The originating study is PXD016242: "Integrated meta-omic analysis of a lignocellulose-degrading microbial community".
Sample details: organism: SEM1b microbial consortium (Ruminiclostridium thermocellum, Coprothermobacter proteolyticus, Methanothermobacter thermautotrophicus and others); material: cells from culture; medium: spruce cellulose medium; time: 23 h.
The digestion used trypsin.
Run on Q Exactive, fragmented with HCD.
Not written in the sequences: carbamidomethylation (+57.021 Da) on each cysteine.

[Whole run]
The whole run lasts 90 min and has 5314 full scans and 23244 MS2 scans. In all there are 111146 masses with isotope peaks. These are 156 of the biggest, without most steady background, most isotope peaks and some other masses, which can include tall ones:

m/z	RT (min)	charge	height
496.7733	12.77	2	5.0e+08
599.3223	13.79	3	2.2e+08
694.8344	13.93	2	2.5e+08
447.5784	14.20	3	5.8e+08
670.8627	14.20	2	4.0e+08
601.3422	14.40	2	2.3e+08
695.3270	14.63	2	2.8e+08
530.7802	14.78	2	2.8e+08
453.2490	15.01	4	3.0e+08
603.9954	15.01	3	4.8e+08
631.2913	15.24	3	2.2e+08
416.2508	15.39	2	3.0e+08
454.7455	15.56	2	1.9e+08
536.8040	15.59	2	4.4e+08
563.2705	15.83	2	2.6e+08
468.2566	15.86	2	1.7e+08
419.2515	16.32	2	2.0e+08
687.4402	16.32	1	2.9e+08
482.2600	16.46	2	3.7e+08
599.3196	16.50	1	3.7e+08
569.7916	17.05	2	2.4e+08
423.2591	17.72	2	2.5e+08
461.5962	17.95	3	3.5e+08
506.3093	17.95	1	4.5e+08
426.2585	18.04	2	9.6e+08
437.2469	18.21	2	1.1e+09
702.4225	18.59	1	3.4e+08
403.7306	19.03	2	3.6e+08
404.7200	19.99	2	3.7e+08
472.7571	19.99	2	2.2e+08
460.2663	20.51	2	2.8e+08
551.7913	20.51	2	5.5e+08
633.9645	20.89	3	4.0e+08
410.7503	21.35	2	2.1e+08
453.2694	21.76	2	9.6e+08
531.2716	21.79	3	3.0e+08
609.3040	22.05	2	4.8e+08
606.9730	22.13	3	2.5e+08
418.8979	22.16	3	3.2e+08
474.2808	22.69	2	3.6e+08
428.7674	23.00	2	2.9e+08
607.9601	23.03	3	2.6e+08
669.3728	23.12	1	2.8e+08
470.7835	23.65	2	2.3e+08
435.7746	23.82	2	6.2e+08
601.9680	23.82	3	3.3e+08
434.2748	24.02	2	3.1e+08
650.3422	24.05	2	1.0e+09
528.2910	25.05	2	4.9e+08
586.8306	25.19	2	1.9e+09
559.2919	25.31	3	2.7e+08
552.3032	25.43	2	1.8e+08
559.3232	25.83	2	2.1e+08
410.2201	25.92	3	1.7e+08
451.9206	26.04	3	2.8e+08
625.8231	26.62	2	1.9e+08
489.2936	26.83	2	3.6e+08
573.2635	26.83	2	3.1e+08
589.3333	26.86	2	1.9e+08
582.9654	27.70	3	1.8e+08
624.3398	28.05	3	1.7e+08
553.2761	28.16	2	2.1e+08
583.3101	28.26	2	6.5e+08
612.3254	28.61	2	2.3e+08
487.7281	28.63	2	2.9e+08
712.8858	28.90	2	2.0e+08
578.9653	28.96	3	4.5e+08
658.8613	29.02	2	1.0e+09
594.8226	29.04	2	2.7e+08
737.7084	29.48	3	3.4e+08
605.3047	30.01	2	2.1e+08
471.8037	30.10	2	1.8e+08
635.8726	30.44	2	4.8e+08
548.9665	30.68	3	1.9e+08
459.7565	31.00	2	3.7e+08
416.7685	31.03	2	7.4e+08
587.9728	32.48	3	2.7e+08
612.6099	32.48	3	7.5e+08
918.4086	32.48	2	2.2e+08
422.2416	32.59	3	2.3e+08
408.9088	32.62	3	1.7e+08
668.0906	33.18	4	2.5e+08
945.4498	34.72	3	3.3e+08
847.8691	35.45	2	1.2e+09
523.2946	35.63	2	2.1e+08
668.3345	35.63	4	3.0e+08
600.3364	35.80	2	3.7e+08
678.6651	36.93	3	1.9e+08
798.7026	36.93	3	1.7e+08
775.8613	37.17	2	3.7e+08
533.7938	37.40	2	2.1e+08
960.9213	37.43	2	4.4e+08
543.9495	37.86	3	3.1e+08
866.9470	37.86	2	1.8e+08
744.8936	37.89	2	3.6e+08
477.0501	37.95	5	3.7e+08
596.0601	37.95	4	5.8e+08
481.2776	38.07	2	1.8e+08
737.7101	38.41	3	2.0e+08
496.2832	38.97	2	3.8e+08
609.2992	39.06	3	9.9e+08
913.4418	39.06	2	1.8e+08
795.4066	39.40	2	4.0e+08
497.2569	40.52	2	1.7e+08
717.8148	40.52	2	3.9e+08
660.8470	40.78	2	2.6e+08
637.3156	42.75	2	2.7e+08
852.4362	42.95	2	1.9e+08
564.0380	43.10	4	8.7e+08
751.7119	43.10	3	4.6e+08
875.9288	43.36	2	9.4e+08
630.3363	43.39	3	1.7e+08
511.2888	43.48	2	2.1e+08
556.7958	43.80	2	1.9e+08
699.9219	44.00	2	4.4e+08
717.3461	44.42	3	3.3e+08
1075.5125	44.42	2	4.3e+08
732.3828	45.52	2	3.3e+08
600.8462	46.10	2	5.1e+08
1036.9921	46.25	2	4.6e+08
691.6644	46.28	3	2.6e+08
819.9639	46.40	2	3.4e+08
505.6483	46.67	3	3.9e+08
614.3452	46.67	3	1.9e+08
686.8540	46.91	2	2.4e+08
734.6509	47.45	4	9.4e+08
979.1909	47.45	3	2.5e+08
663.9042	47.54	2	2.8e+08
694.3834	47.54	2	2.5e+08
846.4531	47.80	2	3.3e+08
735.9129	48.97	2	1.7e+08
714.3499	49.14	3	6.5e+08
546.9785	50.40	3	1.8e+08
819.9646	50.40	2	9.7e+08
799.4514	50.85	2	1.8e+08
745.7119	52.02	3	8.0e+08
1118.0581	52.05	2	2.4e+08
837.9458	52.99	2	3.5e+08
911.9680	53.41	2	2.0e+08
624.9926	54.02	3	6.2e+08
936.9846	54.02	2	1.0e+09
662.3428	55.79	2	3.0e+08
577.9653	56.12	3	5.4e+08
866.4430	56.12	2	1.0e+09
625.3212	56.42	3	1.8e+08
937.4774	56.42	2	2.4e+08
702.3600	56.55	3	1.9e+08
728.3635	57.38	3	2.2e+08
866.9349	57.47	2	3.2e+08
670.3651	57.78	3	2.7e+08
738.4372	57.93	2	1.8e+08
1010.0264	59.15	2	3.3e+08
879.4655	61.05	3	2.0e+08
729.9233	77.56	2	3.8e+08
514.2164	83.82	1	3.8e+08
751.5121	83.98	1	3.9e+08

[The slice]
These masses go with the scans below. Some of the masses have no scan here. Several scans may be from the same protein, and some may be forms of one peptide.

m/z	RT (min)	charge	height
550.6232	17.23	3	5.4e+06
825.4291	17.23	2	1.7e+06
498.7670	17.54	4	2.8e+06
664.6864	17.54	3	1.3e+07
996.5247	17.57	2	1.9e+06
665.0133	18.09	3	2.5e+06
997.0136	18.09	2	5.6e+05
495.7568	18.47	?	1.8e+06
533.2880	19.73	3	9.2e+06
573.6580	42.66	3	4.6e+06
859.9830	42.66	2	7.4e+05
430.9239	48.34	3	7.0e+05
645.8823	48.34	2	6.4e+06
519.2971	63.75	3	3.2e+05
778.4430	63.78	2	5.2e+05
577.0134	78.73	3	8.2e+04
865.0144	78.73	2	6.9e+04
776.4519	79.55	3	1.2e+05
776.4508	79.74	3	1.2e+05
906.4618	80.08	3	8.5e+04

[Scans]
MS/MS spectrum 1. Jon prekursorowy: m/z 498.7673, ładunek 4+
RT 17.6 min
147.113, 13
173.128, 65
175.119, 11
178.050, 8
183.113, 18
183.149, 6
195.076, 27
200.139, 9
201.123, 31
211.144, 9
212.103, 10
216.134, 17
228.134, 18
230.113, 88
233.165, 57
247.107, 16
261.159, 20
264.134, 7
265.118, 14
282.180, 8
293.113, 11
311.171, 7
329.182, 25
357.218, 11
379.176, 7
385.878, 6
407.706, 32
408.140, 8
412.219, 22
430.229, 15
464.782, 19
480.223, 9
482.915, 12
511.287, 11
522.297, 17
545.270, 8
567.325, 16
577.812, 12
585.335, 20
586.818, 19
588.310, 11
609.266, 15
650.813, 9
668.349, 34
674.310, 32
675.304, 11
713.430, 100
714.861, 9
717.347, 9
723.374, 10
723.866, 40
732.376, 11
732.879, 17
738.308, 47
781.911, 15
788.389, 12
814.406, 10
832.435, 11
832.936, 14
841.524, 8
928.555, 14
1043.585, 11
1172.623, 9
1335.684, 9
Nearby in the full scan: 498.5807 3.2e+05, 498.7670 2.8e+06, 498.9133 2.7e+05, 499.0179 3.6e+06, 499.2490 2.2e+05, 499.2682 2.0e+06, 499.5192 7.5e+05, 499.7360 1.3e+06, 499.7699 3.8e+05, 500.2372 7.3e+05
Likeliest peptide: TQVTVQYEDSKPVRVDK
Chance of being right: 0.99
Source protein: S-adenosylmethionine synthase (metK, F4LWW7, Tepidanaerobacter acetatoxydans)
Matched peaks: y_1 at 147.113 | internal VT-CO at 173.128 | internal VT-H2O at 183.113 | internal QV-CO at 200.139 | internal VT at 201.123 | b_2-H2O at 212.103 | internal SK at 216.134 | internal QV at 228.134 | b_2 at 230.113 | internal YE-CO at 265.118 | internal YE at 293.113 | b_3-H2O at 311.171 | b_3 at 329.182 | y_6++ at 357.218 | internal YED at 408.140 | b_4-H2O at 412.219 | b_4 at 430.229 | y_8++ at 464.782 | b_5-H2O at 511.287 | y_9++ at 522.297 | internal PVRVD at 567.325 | y_10-H2O++ at 577.812 | y_10++ at 586.818 | y_15+++ at 588.310 | y_11++ at 668.349 | y_6 at 713.430 | y_12-H2O++ at 723.374 | y_12-NH3++ at 723.866 | y_12++ at 732.376 | y_12++ iso1 at 732.879 | y_13++ at 781.911 | y_14++ at 832.435 | y_14++ iso1 at 832.936 | y_7 at 841.524 | y_8 at 928.555 | y_9 at 1043.585 | y_10 at 1172.623 | y_11 at 1335.684

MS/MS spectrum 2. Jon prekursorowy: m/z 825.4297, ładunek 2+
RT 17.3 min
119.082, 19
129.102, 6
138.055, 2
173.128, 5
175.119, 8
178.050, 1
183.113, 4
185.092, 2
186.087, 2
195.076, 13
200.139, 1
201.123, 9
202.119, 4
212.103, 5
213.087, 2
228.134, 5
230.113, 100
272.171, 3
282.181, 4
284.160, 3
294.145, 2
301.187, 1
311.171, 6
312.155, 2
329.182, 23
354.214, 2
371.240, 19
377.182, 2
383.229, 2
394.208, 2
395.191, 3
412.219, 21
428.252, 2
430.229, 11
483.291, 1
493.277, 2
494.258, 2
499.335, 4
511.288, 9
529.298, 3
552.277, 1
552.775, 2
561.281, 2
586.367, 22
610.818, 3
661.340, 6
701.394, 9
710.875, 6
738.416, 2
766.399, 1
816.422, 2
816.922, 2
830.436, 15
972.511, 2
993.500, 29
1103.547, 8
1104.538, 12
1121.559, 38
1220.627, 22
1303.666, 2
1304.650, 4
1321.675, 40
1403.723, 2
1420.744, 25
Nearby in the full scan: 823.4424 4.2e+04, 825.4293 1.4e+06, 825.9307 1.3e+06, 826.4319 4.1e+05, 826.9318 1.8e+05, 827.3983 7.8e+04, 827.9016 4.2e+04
Against scan 1, this peptide measures about 342.20 Da lighter. Recurring here: that scan's b_2, b_3 and b_4. Shifted by that mass: that scan's y_6 to 371.240 (y_3 here), y_7 to 499.335 (y_4 here), y_8 to 586.367 (y_5 here), y_9 to 701.394 (y_6 here), y_10 to 830.436 (y_7 here).
Likeliest peptide: TQVTVQYEDSKPVR
Chance of being right: 0.99
Source protein: S-adenosylmethionine synthase (metK, F4LWW7, Tepidanaerobacter acetatoxydans)
Matched peaks: internal VT-CO at 173.128 | y_1 at 175.119 | internal VT-H2O at 183.113 | internal QV-CO at 200.139 | internal VT at 201.123 | a_2 at 202.119 | b_2-H2O at 212.103 | b_2-NH3 at 213.087 | internal QV at 228.134 | b_2 at 230.113 | a_3 at 301.187 | b_3-H2O at 311.171 | b_3-NH3 at 312.155 | b_3 at 329.182 | y_3-NH3 at 354.214 | y_3 at 371.240 | b_4-H2O at 412.219 | internal QVTV at 428.252 | b_4 at 430.229 | y_4 at 499.335 | b_5-H2O at 511.288 | b_5 at 529.298 | y_9-H2O++ at 552.277 | y_9++ at 561.281 | y_5 at 586.367 | y_10++ at 610.818 | y_11++ at 661.340 | y_6 at 701.394 | y_12++ at 710.875 | precursor-H2O++ at 816.422 | precursor-NH3++ at 816.922 | y_7 at 830.436 | y_8 at 993.500 | y_9-H2O at 1103.547 | y_9-NH3 at 1104.538 | y_9 at 1121.559 | y_10 at 1220.627 | y_11-H2O at 1303.666 | y_11-NH3 at 1304.650 | y_11 at 1321.675 | y_12-NH3 at 1403.723 | y_12 at 1420.744

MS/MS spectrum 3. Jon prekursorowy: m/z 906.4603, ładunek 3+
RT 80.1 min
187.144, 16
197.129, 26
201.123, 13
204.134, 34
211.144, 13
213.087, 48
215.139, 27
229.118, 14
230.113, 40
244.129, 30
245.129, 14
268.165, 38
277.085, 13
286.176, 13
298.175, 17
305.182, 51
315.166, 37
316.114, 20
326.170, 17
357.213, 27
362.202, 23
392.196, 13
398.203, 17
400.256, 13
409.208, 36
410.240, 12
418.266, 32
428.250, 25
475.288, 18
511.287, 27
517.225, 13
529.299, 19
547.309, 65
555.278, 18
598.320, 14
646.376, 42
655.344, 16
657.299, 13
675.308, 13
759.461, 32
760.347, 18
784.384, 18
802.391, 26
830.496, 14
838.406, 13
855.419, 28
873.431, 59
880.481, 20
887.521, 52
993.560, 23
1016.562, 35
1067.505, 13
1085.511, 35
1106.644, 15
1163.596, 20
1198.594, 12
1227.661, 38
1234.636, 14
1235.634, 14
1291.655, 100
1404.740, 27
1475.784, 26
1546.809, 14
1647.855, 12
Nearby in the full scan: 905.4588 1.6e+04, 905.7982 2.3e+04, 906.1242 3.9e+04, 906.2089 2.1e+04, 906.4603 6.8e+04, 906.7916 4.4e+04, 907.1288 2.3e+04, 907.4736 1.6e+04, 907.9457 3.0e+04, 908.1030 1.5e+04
Likeliest peptide: no confident match

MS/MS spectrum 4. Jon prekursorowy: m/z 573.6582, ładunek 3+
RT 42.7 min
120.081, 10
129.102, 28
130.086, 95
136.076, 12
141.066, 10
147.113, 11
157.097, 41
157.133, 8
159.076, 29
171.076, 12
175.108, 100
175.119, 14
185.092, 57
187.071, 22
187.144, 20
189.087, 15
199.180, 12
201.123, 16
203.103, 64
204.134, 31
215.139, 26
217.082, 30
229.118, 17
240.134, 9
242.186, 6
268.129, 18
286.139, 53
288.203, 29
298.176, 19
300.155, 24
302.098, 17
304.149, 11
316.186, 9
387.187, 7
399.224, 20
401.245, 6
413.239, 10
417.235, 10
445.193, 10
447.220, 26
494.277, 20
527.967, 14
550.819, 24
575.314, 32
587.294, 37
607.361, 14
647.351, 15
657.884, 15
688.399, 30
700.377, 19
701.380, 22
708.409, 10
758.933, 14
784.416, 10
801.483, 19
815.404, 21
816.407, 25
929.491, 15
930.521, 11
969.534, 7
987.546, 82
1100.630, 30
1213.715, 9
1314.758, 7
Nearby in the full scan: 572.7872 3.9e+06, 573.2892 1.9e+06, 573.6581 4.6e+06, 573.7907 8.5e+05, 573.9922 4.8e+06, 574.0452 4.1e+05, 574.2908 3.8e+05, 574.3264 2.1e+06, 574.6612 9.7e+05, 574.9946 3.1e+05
Likeliest peptide: TTTTTLIGEILKNGEK
Chance of being right: 0.99
Source protein: UDP-N-acetylmuramoylalanine--D-glutamate ligase (murD, F4LT15, Tepidanaerobacter acetatoxydans)
Matched peaks: y_1-H2O at 129.102 | y_1-NH3 at 130.086 | y_1 at 147.113 | internal GE-CO at 159.076 | a_2 at 175.108 | b_2-H2O at 185.092 | internal GE at 187.071 | internal TL-CO at 187.144 | b_2 at 203.103 | internal TL at 215.139 | internal LK at 242.186 | b_3-H2O at 286.139 | internal TTL-H2O at 298.176 | internal IGE at 300.155 | b_3 at 304.149 | internal TTL at 316.186 | b_4-H2O at 387.187 | y_7++ at 401.245 | internal LIGE at 413.239 | internal TTTL at 417.235 | y_4 at 447.220 | y_9++ at 494.277 | y_10++ at 550.819 | y_5 at 575.314 | y_11++ at 607.361 | y_12++ at 657.884 | y_6 at 688.399 | y_13++ at 708.409 | y_14++ at 758.933 | y_7 at 801.483 | y_8 at 930.521 | y_9-H2O at 969.534 | y_9 at 987.546 | y_10 at 1100.630 | y_11 at 1213.715 | y_12 at 1314.758
Looks chimeric with: TDIDLPWER (2+, m/z 572.79): y_1 at 175.119 | b_2 at 217.082 | b_4 at 445.193 | y_4 at 587.294 | y_5 at 700.377 | y_6 at 815.404

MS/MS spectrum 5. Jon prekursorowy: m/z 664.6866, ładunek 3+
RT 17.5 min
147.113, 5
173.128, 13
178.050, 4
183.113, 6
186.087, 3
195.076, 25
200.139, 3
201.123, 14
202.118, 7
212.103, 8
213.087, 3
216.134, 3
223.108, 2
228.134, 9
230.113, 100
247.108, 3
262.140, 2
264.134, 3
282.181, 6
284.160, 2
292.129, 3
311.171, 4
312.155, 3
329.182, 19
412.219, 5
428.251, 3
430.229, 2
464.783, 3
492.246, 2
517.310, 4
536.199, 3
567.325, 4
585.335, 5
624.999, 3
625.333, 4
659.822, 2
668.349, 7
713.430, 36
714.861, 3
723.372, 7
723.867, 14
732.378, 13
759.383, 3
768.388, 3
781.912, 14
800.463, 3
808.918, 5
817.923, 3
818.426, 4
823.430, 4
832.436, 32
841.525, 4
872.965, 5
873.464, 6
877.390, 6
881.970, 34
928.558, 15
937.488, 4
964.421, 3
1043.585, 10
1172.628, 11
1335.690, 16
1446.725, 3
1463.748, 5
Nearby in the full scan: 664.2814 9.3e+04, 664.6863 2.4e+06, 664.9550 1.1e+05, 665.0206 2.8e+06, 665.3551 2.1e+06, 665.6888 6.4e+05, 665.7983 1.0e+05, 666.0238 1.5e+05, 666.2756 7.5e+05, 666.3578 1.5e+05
Same neutral mass as scan 1, in a different charge state and at about the same time. Shared peaks include scan 1's y_8++, y_9, y_10, y_11, y_11++, y_12++, y_13++ and y_14++.
Likeliest peptide: TQVTVQYEDSKPVRVDK
Chance of being right: 0.99
Source protein: S-adenosylmethionine synthase (metK, F4LWW7, Tepidanaerobacter acetatoxydans)
Matched peaks: y_1 at 147.113 | internal VT-CO at 173.128 | internal VT-H2O at 183.113 | internal QV-CO at 200.139 | internal VT at 201.123 | a_2 at 202.118 | b_2-H2O at 212.103 | b_2-NH3 at 213.087 | internal SK at 216.134 | internal QV at 228.134 | b_2 at 230.113 | y_2 at 262.140 | internal QY-CO at 264.134 | internal QY at 292.129 | b_3-H2O at 311.171 | b_3-NH3 at 312.155 | b_3 at 329.182 | b_4-H2O at 412.219 | internal QVTV at 428.251 | b_4 at 430.229 | y_8++ at 464.783 | internal TVQY at 492.246 | y_4 at 517.310 | internal QYED at 536.199 | internal PVRVD at 567.325 | y_11++ at 668.349 | y_6 at 713.430 | y_12-H2O++ at 723.372 | y_12-NH3++ at 723.867 | y_12++ at 732.378 | y_13++ at 781.912 | y_14-H2O++ at 823.430 | y_14++ at 832.436 | y_7 at 841.525 | y_15-H2O++ at 872.965 | y_15-NH3++ at 873.464 | y_15++ at 881.970 | y_8 at 928.558 | y_16-NH3++ at 937.488 | y_9 at 1043.585 | y_10 at 1172.628 | y_11 at 1335.690 | y_12-NH3 at 1446.725 | y_12 at 1463.748

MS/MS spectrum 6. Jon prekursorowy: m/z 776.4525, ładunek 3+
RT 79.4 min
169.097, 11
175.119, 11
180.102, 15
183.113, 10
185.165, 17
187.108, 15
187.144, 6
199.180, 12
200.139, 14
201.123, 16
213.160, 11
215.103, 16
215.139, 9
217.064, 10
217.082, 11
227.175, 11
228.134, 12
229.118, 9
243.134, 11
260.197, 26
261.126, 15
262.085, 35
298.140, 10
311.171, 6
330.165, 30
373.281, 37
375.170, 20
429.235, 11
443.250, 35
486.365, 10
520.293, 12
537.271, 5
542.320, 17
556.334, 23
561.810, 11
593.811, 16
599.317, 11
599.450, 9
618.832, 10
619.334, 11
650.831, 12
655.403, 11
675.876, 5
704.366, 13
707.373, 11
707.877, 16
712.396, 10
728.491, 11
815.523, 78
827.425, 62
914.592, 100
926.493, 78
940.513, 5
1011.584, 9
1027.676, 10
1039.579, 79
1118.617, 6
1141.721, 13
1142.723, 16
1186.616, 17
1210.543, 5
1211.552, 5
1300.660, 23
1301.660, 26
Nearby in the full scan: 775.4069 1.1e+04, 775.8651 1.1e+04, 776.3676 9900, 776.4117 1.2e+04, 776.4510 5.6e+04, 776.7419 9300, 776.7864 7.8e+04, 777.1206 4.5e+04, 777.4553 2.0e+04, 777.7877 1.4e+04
Likeliest peptide: VDIERLDVLMNLVSELIILK picked at isotope +2
Chance of being right: 0.70
Other contenders: VDIERLDVLMN[+0.9840]LVSELIILK picked at isotope +1 0.20
The 1 Da shift has two readings: isotope or deamidation.
Source protein: Chemotaxis protein CheA (cheA1, L7VI61, Thermoclostridium stercorarium)
Matched peaks under the best match: a_2 at 187.108 | y_3++ at 187.144 | b_2 at 215.103 | y_2 at 260.197 | internal SEL at 330.165 | y_3 at 373.281 | internal LVSE at 429.235 | internal SELI at 443.250 | y_4 at 486.365 | y_5 at 599.450 | y_6 at 728.491 | y_7 at 815.523 | y_8 at 914.592 | b_8 at 940.513 | y_9 at 1027.676 | y_10 at 1141.721 | y_10 iso1 at 1142.723

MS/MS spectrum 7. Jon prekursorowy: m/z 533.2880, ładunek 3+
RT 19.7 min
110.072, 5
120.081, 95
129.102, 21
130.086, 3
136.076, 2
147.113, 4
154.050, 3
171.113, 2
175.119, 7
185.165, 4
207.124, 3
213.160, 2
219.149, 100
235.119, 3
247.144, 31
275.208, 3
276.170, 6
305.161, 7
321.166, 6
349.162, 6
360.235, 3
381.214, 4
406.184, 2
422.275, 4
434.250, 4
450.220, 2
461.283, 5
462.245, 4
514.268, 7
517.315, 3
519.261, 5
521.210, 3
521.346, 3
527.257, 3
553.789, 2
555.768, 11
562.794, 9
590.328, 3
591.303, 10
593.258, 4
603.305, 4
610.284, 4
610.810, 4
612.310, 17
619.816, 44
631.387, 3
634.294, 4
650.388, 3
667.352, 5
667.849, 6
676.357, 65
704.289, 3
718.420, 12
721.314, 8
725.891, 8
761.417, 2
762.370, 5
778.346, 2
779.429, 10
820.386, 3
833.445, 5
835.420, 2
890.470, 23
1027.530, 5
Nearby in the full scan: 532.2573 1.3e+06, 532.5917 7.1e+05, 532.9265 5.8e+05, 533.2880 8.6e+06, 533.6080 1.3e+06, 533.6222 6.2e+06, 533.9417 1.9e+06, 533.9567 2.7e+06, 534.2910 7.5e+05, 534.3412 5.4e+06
Likeliest peptide: no confident match

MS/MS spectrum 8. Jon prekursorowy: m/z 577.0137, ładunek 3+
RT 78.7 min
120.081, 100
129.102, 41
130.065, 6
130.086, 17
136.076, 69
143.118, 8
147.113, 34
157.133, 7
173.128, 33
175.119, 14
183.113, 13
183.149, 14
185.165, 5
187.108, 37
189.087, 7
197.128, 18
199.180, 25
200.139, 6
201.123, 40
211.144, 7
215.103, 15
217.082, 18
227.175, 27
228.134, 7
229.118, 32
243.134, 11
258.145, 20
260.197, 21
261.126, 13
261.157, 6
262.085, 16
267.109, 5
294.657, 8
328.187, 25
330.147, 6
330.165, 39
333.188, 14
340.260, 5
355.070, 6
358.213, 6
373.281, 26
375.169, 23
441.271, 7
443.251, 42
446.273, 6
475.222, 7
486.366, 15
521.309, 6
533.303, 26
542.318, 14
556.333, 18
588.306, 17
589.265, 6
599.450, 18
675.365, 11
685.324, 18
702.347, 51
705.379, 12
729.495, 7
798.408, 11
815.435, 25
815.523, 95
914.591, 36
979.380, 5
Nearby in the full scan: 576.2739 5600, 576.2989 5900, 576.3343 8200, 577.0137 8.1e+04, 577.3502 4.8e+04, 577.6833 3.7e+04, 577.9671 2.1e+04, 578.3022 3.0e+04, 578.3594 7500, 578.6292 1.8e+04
Likeliest peptide: LDVLM[+15.9949]NLVSELIILK
Chance of being right: 0.99
Source protein: Chemotaxis protein CheA (cheA1, L7VI61, Thermoclostridium stercorarium)
Matched peaks: y_1-H2O at 129.102 | y_1-NH3 at 130.086 | y_1 at 147.113 | a_2 at 201.123 | b_2 at 229.118 | y_2 at 260.197 | b_3 at 328.187 | internal SEL at 330.165 | internal LII at 340.260 | y_3 at 373.281 | internal LM[+15.9949]N at 375.169 | b_4 at 441.271 | internal SELI at 443.251 | internal DVLM[+15.9949] at 475.222 | y_4 at 486.366 | b_5 at 588.306 | y_5 at 599.450 | b_6-NH3 at 685.324 | b_6 at 702.347 | b_7-NH3 at 798.408 | b_7 at 815.435 | y_7 at 815.523 | y_8 at 914.591

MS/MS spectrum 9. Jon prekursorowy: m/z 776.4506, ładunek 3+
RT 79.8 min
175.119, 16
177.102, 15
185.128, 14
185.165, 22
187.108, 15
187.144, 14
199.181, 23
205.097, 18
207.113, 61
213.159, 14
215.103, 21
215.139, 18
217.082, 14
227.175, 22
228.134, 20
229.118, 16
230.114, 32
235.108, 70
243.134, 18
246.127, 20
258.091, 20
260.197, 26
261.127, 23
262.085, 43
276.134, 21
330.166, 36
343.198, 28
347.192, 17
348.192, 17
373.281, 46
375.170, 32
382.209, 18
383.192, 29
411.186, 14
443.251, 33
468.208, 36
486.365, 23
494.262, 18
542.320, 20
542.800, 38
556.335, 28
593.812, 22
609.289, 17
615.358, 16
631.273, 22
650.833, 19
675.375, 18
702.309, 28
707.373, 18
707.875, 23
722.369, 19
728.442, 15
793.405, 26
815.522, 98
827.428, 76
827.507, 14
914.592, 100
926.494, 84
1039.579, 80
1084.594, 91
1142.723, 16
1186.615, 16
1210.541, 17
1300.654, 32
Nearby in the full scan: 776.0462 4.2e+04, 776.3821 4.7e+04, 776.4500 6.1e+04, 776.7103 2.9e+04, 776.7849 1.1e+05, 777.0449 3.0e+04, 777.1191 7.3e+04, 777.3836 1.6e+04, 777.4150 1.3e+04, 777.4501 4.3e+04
Likeliest peptide: VDIDRLDNLMNLVSELIIIK picked at isotope +1
Chance of being right: 0.70
Matched peaks: a_2 at 187.108 | y_3++ at 187.144 | b_2 at 215.103 | y_2 at 260.197 | internal SEL at 330.166 | b_6-NH3++ at 348.192 | y_3 at 373.281 | internal SELI at 443.251 | y_4 at 486.365 | y_7 at 815.522 | b_7 at 827.428 | y_8 at 914.592

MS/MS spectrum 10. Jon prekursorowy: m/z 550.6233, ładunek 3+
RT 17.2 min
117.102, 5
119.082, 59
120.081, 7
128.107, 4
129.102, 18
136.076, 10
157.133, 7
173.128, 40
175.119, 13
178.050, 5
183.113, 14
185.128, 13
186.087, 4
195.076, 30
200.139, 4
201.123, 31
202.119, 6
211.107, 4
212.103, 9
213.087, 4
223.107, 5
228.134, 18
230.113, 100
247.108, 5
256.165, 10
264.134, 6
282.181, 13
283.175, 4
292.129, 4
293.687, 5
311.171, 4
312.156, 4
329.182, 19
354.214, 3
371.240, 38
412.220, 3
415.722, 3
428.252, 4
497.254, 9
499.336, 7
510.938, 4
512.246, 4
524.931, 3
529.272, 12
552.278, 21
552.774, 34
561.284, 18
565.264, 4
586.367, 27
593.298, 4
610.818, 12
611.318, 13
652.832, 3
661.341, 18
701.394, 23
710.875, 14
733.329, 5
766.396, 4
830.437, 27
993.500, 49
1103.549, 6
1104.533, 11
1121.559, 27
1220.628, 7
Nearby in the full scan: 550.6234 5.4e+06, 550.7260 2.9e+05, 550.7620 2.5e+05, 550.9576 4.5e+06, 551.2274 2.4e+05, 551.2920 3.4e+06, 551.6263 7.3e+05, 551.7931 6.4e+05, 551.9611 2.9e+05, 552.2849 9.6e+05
Same neutral mass as scan 2, in a different charge state and at about the same time. Shared peaks include scan 2's y_7, y_8, y_9, y_9++, y_10, y_10++, y_11++ and y_12++.
Likeliest peptide: TQVTVQYEDSKPVR
Chance of being right: 0.99
Source protein: S-adenosylmethionine synthase (metK, F4LWW7, Tepidanaerobacter acetatoxydans)
Matched peaks: immonium Y at 136.076 | internal VT-CO at 173.128 | y_1 at 175.119 | internal VT-H2O at 183.113 | internal QV-CO at 200.139 | internal VT at 201.123 | a_2 at 202.119 | b_2-H2O at 212.103 | b_2-NH3 at 213.087 | internal QV at 228.134 | b_2 at 230.113 | internal QY-CO at 264.134 | internal QY at 292.129 | y_5++ at 293.687 | b_3-H2O at 311.171 | b_3-NH3 at 312.156 | b_3 at 329.182 | y_3-NH3 at 354.214 | y_3 at 371.240 | b_4-H2O at 412.220 | y_7++ at 415.722 | internal QVTV at 428.252 | y_8++ at 497.254 | y_4 at 499.336 | y_9-H2O++ at 552.278 | y_9-NH3++ at 552.774 | y_9++ at 561.284 | y_5 at 586.367 | y_10++ at 610.818 | y_10++ iso1 at 611.318 | y_11-NH3++ at 652.832 | y_11++ at 661.341 | y_6 at 701.394 | y_12++ at 710.875 | y_13-NH3++ at 766.396 | y_7 at 830.437 | y_8 at 993.500 | y_9-H2O at 1103.549 | y_9-NH3 at 1104.533 | y_9 at 1121.559 | y_10 at 1220.628

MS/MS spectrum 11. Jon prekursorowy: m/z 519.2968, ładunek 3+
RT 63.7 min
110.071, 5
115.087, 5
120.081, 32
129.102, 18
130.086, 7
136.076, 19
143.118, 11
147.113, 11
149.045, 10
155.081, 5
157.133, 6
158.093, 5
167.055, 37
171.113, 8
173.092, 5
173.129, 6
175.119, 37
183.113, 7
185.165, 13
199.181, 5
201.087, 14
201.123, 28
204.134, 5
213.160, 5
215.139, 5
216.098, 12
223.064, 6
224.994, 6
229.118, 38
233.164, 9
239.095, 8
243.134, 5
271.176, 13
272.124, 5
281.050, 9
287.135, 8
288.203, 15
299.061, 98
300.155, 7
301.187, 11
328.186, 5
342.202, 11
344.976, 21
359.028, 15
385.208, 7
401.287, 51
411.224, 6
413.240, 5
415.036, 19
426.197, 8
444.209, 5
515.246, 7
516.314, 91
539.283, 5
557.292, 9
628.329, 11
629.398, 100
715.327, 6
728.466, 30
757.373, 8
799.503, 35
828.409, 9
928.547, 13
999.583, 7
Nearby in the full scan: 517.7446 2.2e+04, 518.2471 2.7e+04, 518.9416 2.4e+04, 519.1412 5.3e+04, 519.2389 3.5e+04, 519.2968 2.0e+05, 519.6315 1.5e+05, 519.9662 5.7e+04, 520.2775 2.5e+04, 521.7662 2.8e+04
Likeliest peptide: IDLSQAEAVIDIIR
Chance of being right: 0.99
Source protein: tRNA modification GTPase MnmE (mnmE, F4LV87, Tepidanaerobacter acetatoxydans)
Matched peaks: internal AV-CO at 143.118 | y_1-NH3 at 158.093 | internal AV at 171.113 | internal AE-CO at 173.092 | y_1 at 175.119 | internal VI-CO at 185.165 | internal AE at 201.087 | a_2 at 201.123 | internal VI at 213.160 | internal SQ at 216.098 | b_2 at 229.118 | y_2-NH3 at 271.176 | internal AEA at 272.124 | internal SQA at 287.135 | y_2 at 288.203 | internal EAV at 300.155 | internal VID at 328.186 | b_3 at 342.202 | y_3 at 401.287 | b_4-H2O at 411.224 | internal EAVI at 413.240 | internal DLSQ at 444.209 | y_4 at 516.314 | b_5-H2O at 539.283 | b_5 at 557.292 | b_6 at 628.329 | y_5 at 629.398 | y_6 at 728.466 | b_7 at 757.373 | y_7 at 799.503 | b_8 at 828.409 | y_8 at 928.547 | y_9 at 999.583

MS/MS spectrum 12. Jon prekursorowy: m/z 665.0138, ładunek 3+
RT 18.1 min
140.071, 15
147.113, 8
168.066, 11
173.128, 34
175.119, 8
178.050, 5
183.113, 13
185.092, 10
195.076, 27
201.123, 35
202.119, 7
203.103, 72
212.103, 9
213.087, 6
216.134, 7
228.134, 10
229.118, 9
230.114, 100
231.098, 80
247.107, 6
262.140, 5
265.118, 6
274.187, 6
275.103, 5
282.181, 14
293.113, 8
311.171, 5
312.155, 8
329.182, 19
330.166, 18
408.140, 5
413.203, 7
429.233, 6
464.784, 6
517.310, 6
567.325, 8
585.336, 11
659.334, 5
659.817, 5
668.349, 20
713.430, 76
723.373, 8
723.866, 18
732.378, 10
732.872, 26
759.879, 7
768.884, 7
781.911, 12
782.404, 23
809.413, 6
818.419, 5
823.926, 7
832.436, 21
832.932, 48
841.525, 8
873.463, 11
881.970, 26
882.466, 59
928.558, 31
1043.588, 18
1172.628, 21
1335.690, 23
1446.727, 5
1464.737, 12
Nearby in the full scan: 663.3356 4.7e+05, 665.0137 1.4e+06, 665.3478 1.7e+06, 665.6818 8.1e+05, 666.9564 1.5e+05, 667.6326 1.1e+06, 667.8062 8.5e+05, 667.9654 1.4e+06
Against scan 1, the neutral mass is about 0.98 Da heavier. The peaks in common include that scan's y_6, y_7, y_8, y_8++, y_9, y_10, y_11 and y_11++. Shifted by that mass, divided by the ion's charge: that scan's y_12++ to 732.872, y_13++ to 782.404, y_14++ to 832.932.
Likeliest peptide: TQVTVQ[+0.9840]YEDSKPVRVDK
Chance of being right: 0.98
Source protein: S-adenosylmethionine synthase (metK, F4LWW7, Tepidanaerobacter acetatoxydans)
Matched peaks: y_1 at 147.113 | internal VT-CO at 173.128 | internal VT-H2O at 183.113 | internal VT at 201.123 | a_2 at 202.119 | b_2-H2O at 212.103 | b_2-NH3 at 213.087 | internal SK at 216.134 | internal QV at 228.134 | internal VQ[+0.9840] at 229.118 | b_2 at 230.114 | y_2 at 262.140 | internal Q[+0.9840]Y-CO at 265.118 | internal Q[+0.9840]Y at 293.113 | b_3-H2O at 311.171 | b_3-NH3 at 312.155 | b_3 at 329.182 | internal TVQ[+0.9840] at 330.166 | internal YED at 408.140 | b_4-NH3 at 413.203 | internal VTVQ[+0.9840] at 429.233 | y_8++ at 464.784 | y_4 at 517.310 | internal PVRVD at 567.325 | precursor-NH3+++ at 659.334 | y_11++ at 668.349 | y_6 at 713.430 | y_12-H2O++ at 723.866 | y_12++ at 732.872 | y_13++ at 782.404 | y_14-H2O++ at 823.926 | y_14++ at 832.932 | y_7 at 841.525 | y_15-H2O++ at 873.463 | y_15++ at 882.466 | y_8 at 928.558 | y_9 at 1043.588 | y_10 at 1172.628 | y_11 at 1335.690 | y_12-H2O at 1446.727 | y_12 at 1464.737

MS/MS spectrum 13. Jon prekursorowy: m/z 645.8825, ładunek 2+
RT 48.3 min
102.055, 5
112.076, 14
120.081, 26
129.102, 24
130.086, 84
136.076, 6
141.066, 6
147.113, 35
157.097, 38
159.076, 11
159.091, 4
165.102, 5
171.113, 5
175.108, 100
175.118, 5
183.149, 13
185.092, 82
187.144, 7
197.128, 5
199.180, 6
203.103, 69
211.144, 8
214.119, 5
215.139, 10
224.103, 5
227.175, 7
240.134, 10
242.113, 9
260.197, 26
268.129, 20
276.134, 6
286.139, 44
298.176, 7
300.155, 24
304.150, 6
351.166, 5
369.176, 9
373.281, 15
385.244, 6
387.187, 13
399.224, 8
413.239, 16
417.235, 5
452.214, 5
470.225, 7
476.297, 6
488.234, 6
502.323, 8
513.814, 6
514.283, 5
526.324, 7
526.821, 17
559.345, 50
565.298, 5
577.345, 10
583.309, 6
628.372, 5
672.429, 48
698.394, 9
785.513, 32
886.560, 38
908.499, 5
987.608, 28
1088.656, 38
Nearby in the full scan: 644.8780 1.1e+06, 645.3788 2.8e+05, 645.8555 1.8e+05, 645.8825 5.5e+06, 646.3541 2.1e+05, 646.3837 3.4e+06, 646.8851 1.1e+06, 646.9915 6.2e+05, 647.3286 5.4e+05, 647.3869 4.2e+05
Compared with scan 4, the neutral mass is about 428.20 Da lighter. The peaks in common include that scan's b_2, b_3 and y_1. Moved by the same mass: that scan's y_6 to 260.197 (y_2 here), y_7 to 373.281 (y_3 here), y_8 to 502.323 (y_4 here), y_9 to 559.345 (y_5 here), y_10 to 672.429 (y_6 here).
Likeliest peptide: TTTTTLIGEILK
Chance of being right: 0.99
Source protein: UDP-N-acetylmuramoylalanine--D-glutamate ligase (murD, F4LT15, Tepidanaerobacter acetatoxydans)
Matched peaks: immonium E at 102.055 | y_1-H2O at 129.102 | y_1-NH3 at 130.086 | y_1 at 147.113 | internal IG at 171.113 | a_2 at 175.108 | b_2-H2O at 185.092 | internal TL-CO at 187.144 | internal TL-H2O at 197.128 | internal LI-CO at 199.180 | b_2 at 203.103 | internal TL at 215.139 | internal LI at 227.175 | y_2 at 260.197 | b_3-H2O at 286.139 | internal IGE at 300.155 | b_3 at 304.150 | y_3 at 373.281 | internal TLIG at 385.244 | b_4-H2O at 387.187 | internal LIGE at 413.239 | internal TTTL at 417.235 | b_5-H2O at 488.234 | y_4 at 502.323 | y_5 at 559.345 | y_6 at 672.429 | y_7 at 785.513 | y_8 at 886.560 | y_9 at 987.608 | y_10 at 1088.656

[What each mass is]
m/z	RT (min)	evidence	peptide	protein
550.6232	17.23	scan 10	TQVTVQYEDSKPVR	metK
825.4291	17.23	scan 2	TQVTVQYEDSKPVR	metK
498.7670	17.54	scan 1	TQVTVQYEDSKPVRVDK	metK
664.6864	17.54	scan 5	TQVTVQYEDSKPVRVDK	metK
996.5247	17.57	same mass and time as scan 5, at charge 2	TQVTVQYEDSKPVRVDK	metK
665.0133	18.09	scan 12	TQVTVQ[+0.9840]YEDSKPVRVDK	metK
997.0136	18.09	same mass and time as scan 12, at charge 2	TQVTVQ[+0.9840]YEDSKPVRVDK	metK
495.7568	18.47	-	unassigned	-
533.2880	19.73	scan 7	unassigned	-
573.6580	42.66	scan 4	TTTTTLIGEILKNGEK	murD
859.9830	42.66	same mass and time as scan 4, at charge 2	TTTTTLIGEILKNGEK	murD
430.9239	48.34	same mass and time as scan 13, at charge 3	TTTTTLIGEILK	murD
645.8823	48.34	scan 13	TTTTTLIGEILK	murD
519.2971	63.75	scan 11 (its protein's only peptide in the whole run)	IDLSQAEAVIDIIR	mnmE (rests on one peptide)
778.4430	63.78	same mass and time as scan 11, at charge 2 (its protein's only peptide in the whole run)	IDLSQAEAVIDIIR	mnmE (rests on one peptide)
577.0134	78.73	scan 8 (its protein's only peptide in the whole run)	LDVLM[+15.9949]NLVSELIILK	cheA1 (rests on one peptide)
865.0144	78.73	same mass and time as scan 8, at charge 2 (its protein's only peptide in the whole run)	LDVLM[+15.9949]NLVSELIILK	cheA1 (rests on one peptide)
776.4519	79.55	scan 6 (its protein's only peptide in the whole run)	VDIERLDVLMNLVSELIILK picked at isotope +2 (uncertain)	cheA1 (rests on one peptide)
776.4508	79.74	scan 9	VDIDRLDNLMNLVSELIIIK picked at isotope +1 (uncertain)	-
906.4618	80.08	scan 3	unassigned	-

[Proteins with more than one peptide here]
- Scans 1, 2, 5, 10 and 12: 2 peptides of S-adenosylmethionine synthase (metK, F4LWW7, Tepidanaerobacter acetatoxydans). These scans cover residues 179-195 of its 398 residues.
- Scans 4 and 13: 2 peptides of UDP-N-acetylmuramoylalanine--D-glutamate ligase (murD, F4LT15, Tepidanaerobacter acetatoxydans). These scans cover residues 136-151 of its 468 residues.
- Scans 6 and 8: 2 peptides of Chemotaxis protein CheA (cheA1, L7VI61, Thermoclostridium stercorarium). These scans cover residues 306-325 of its 683 residues.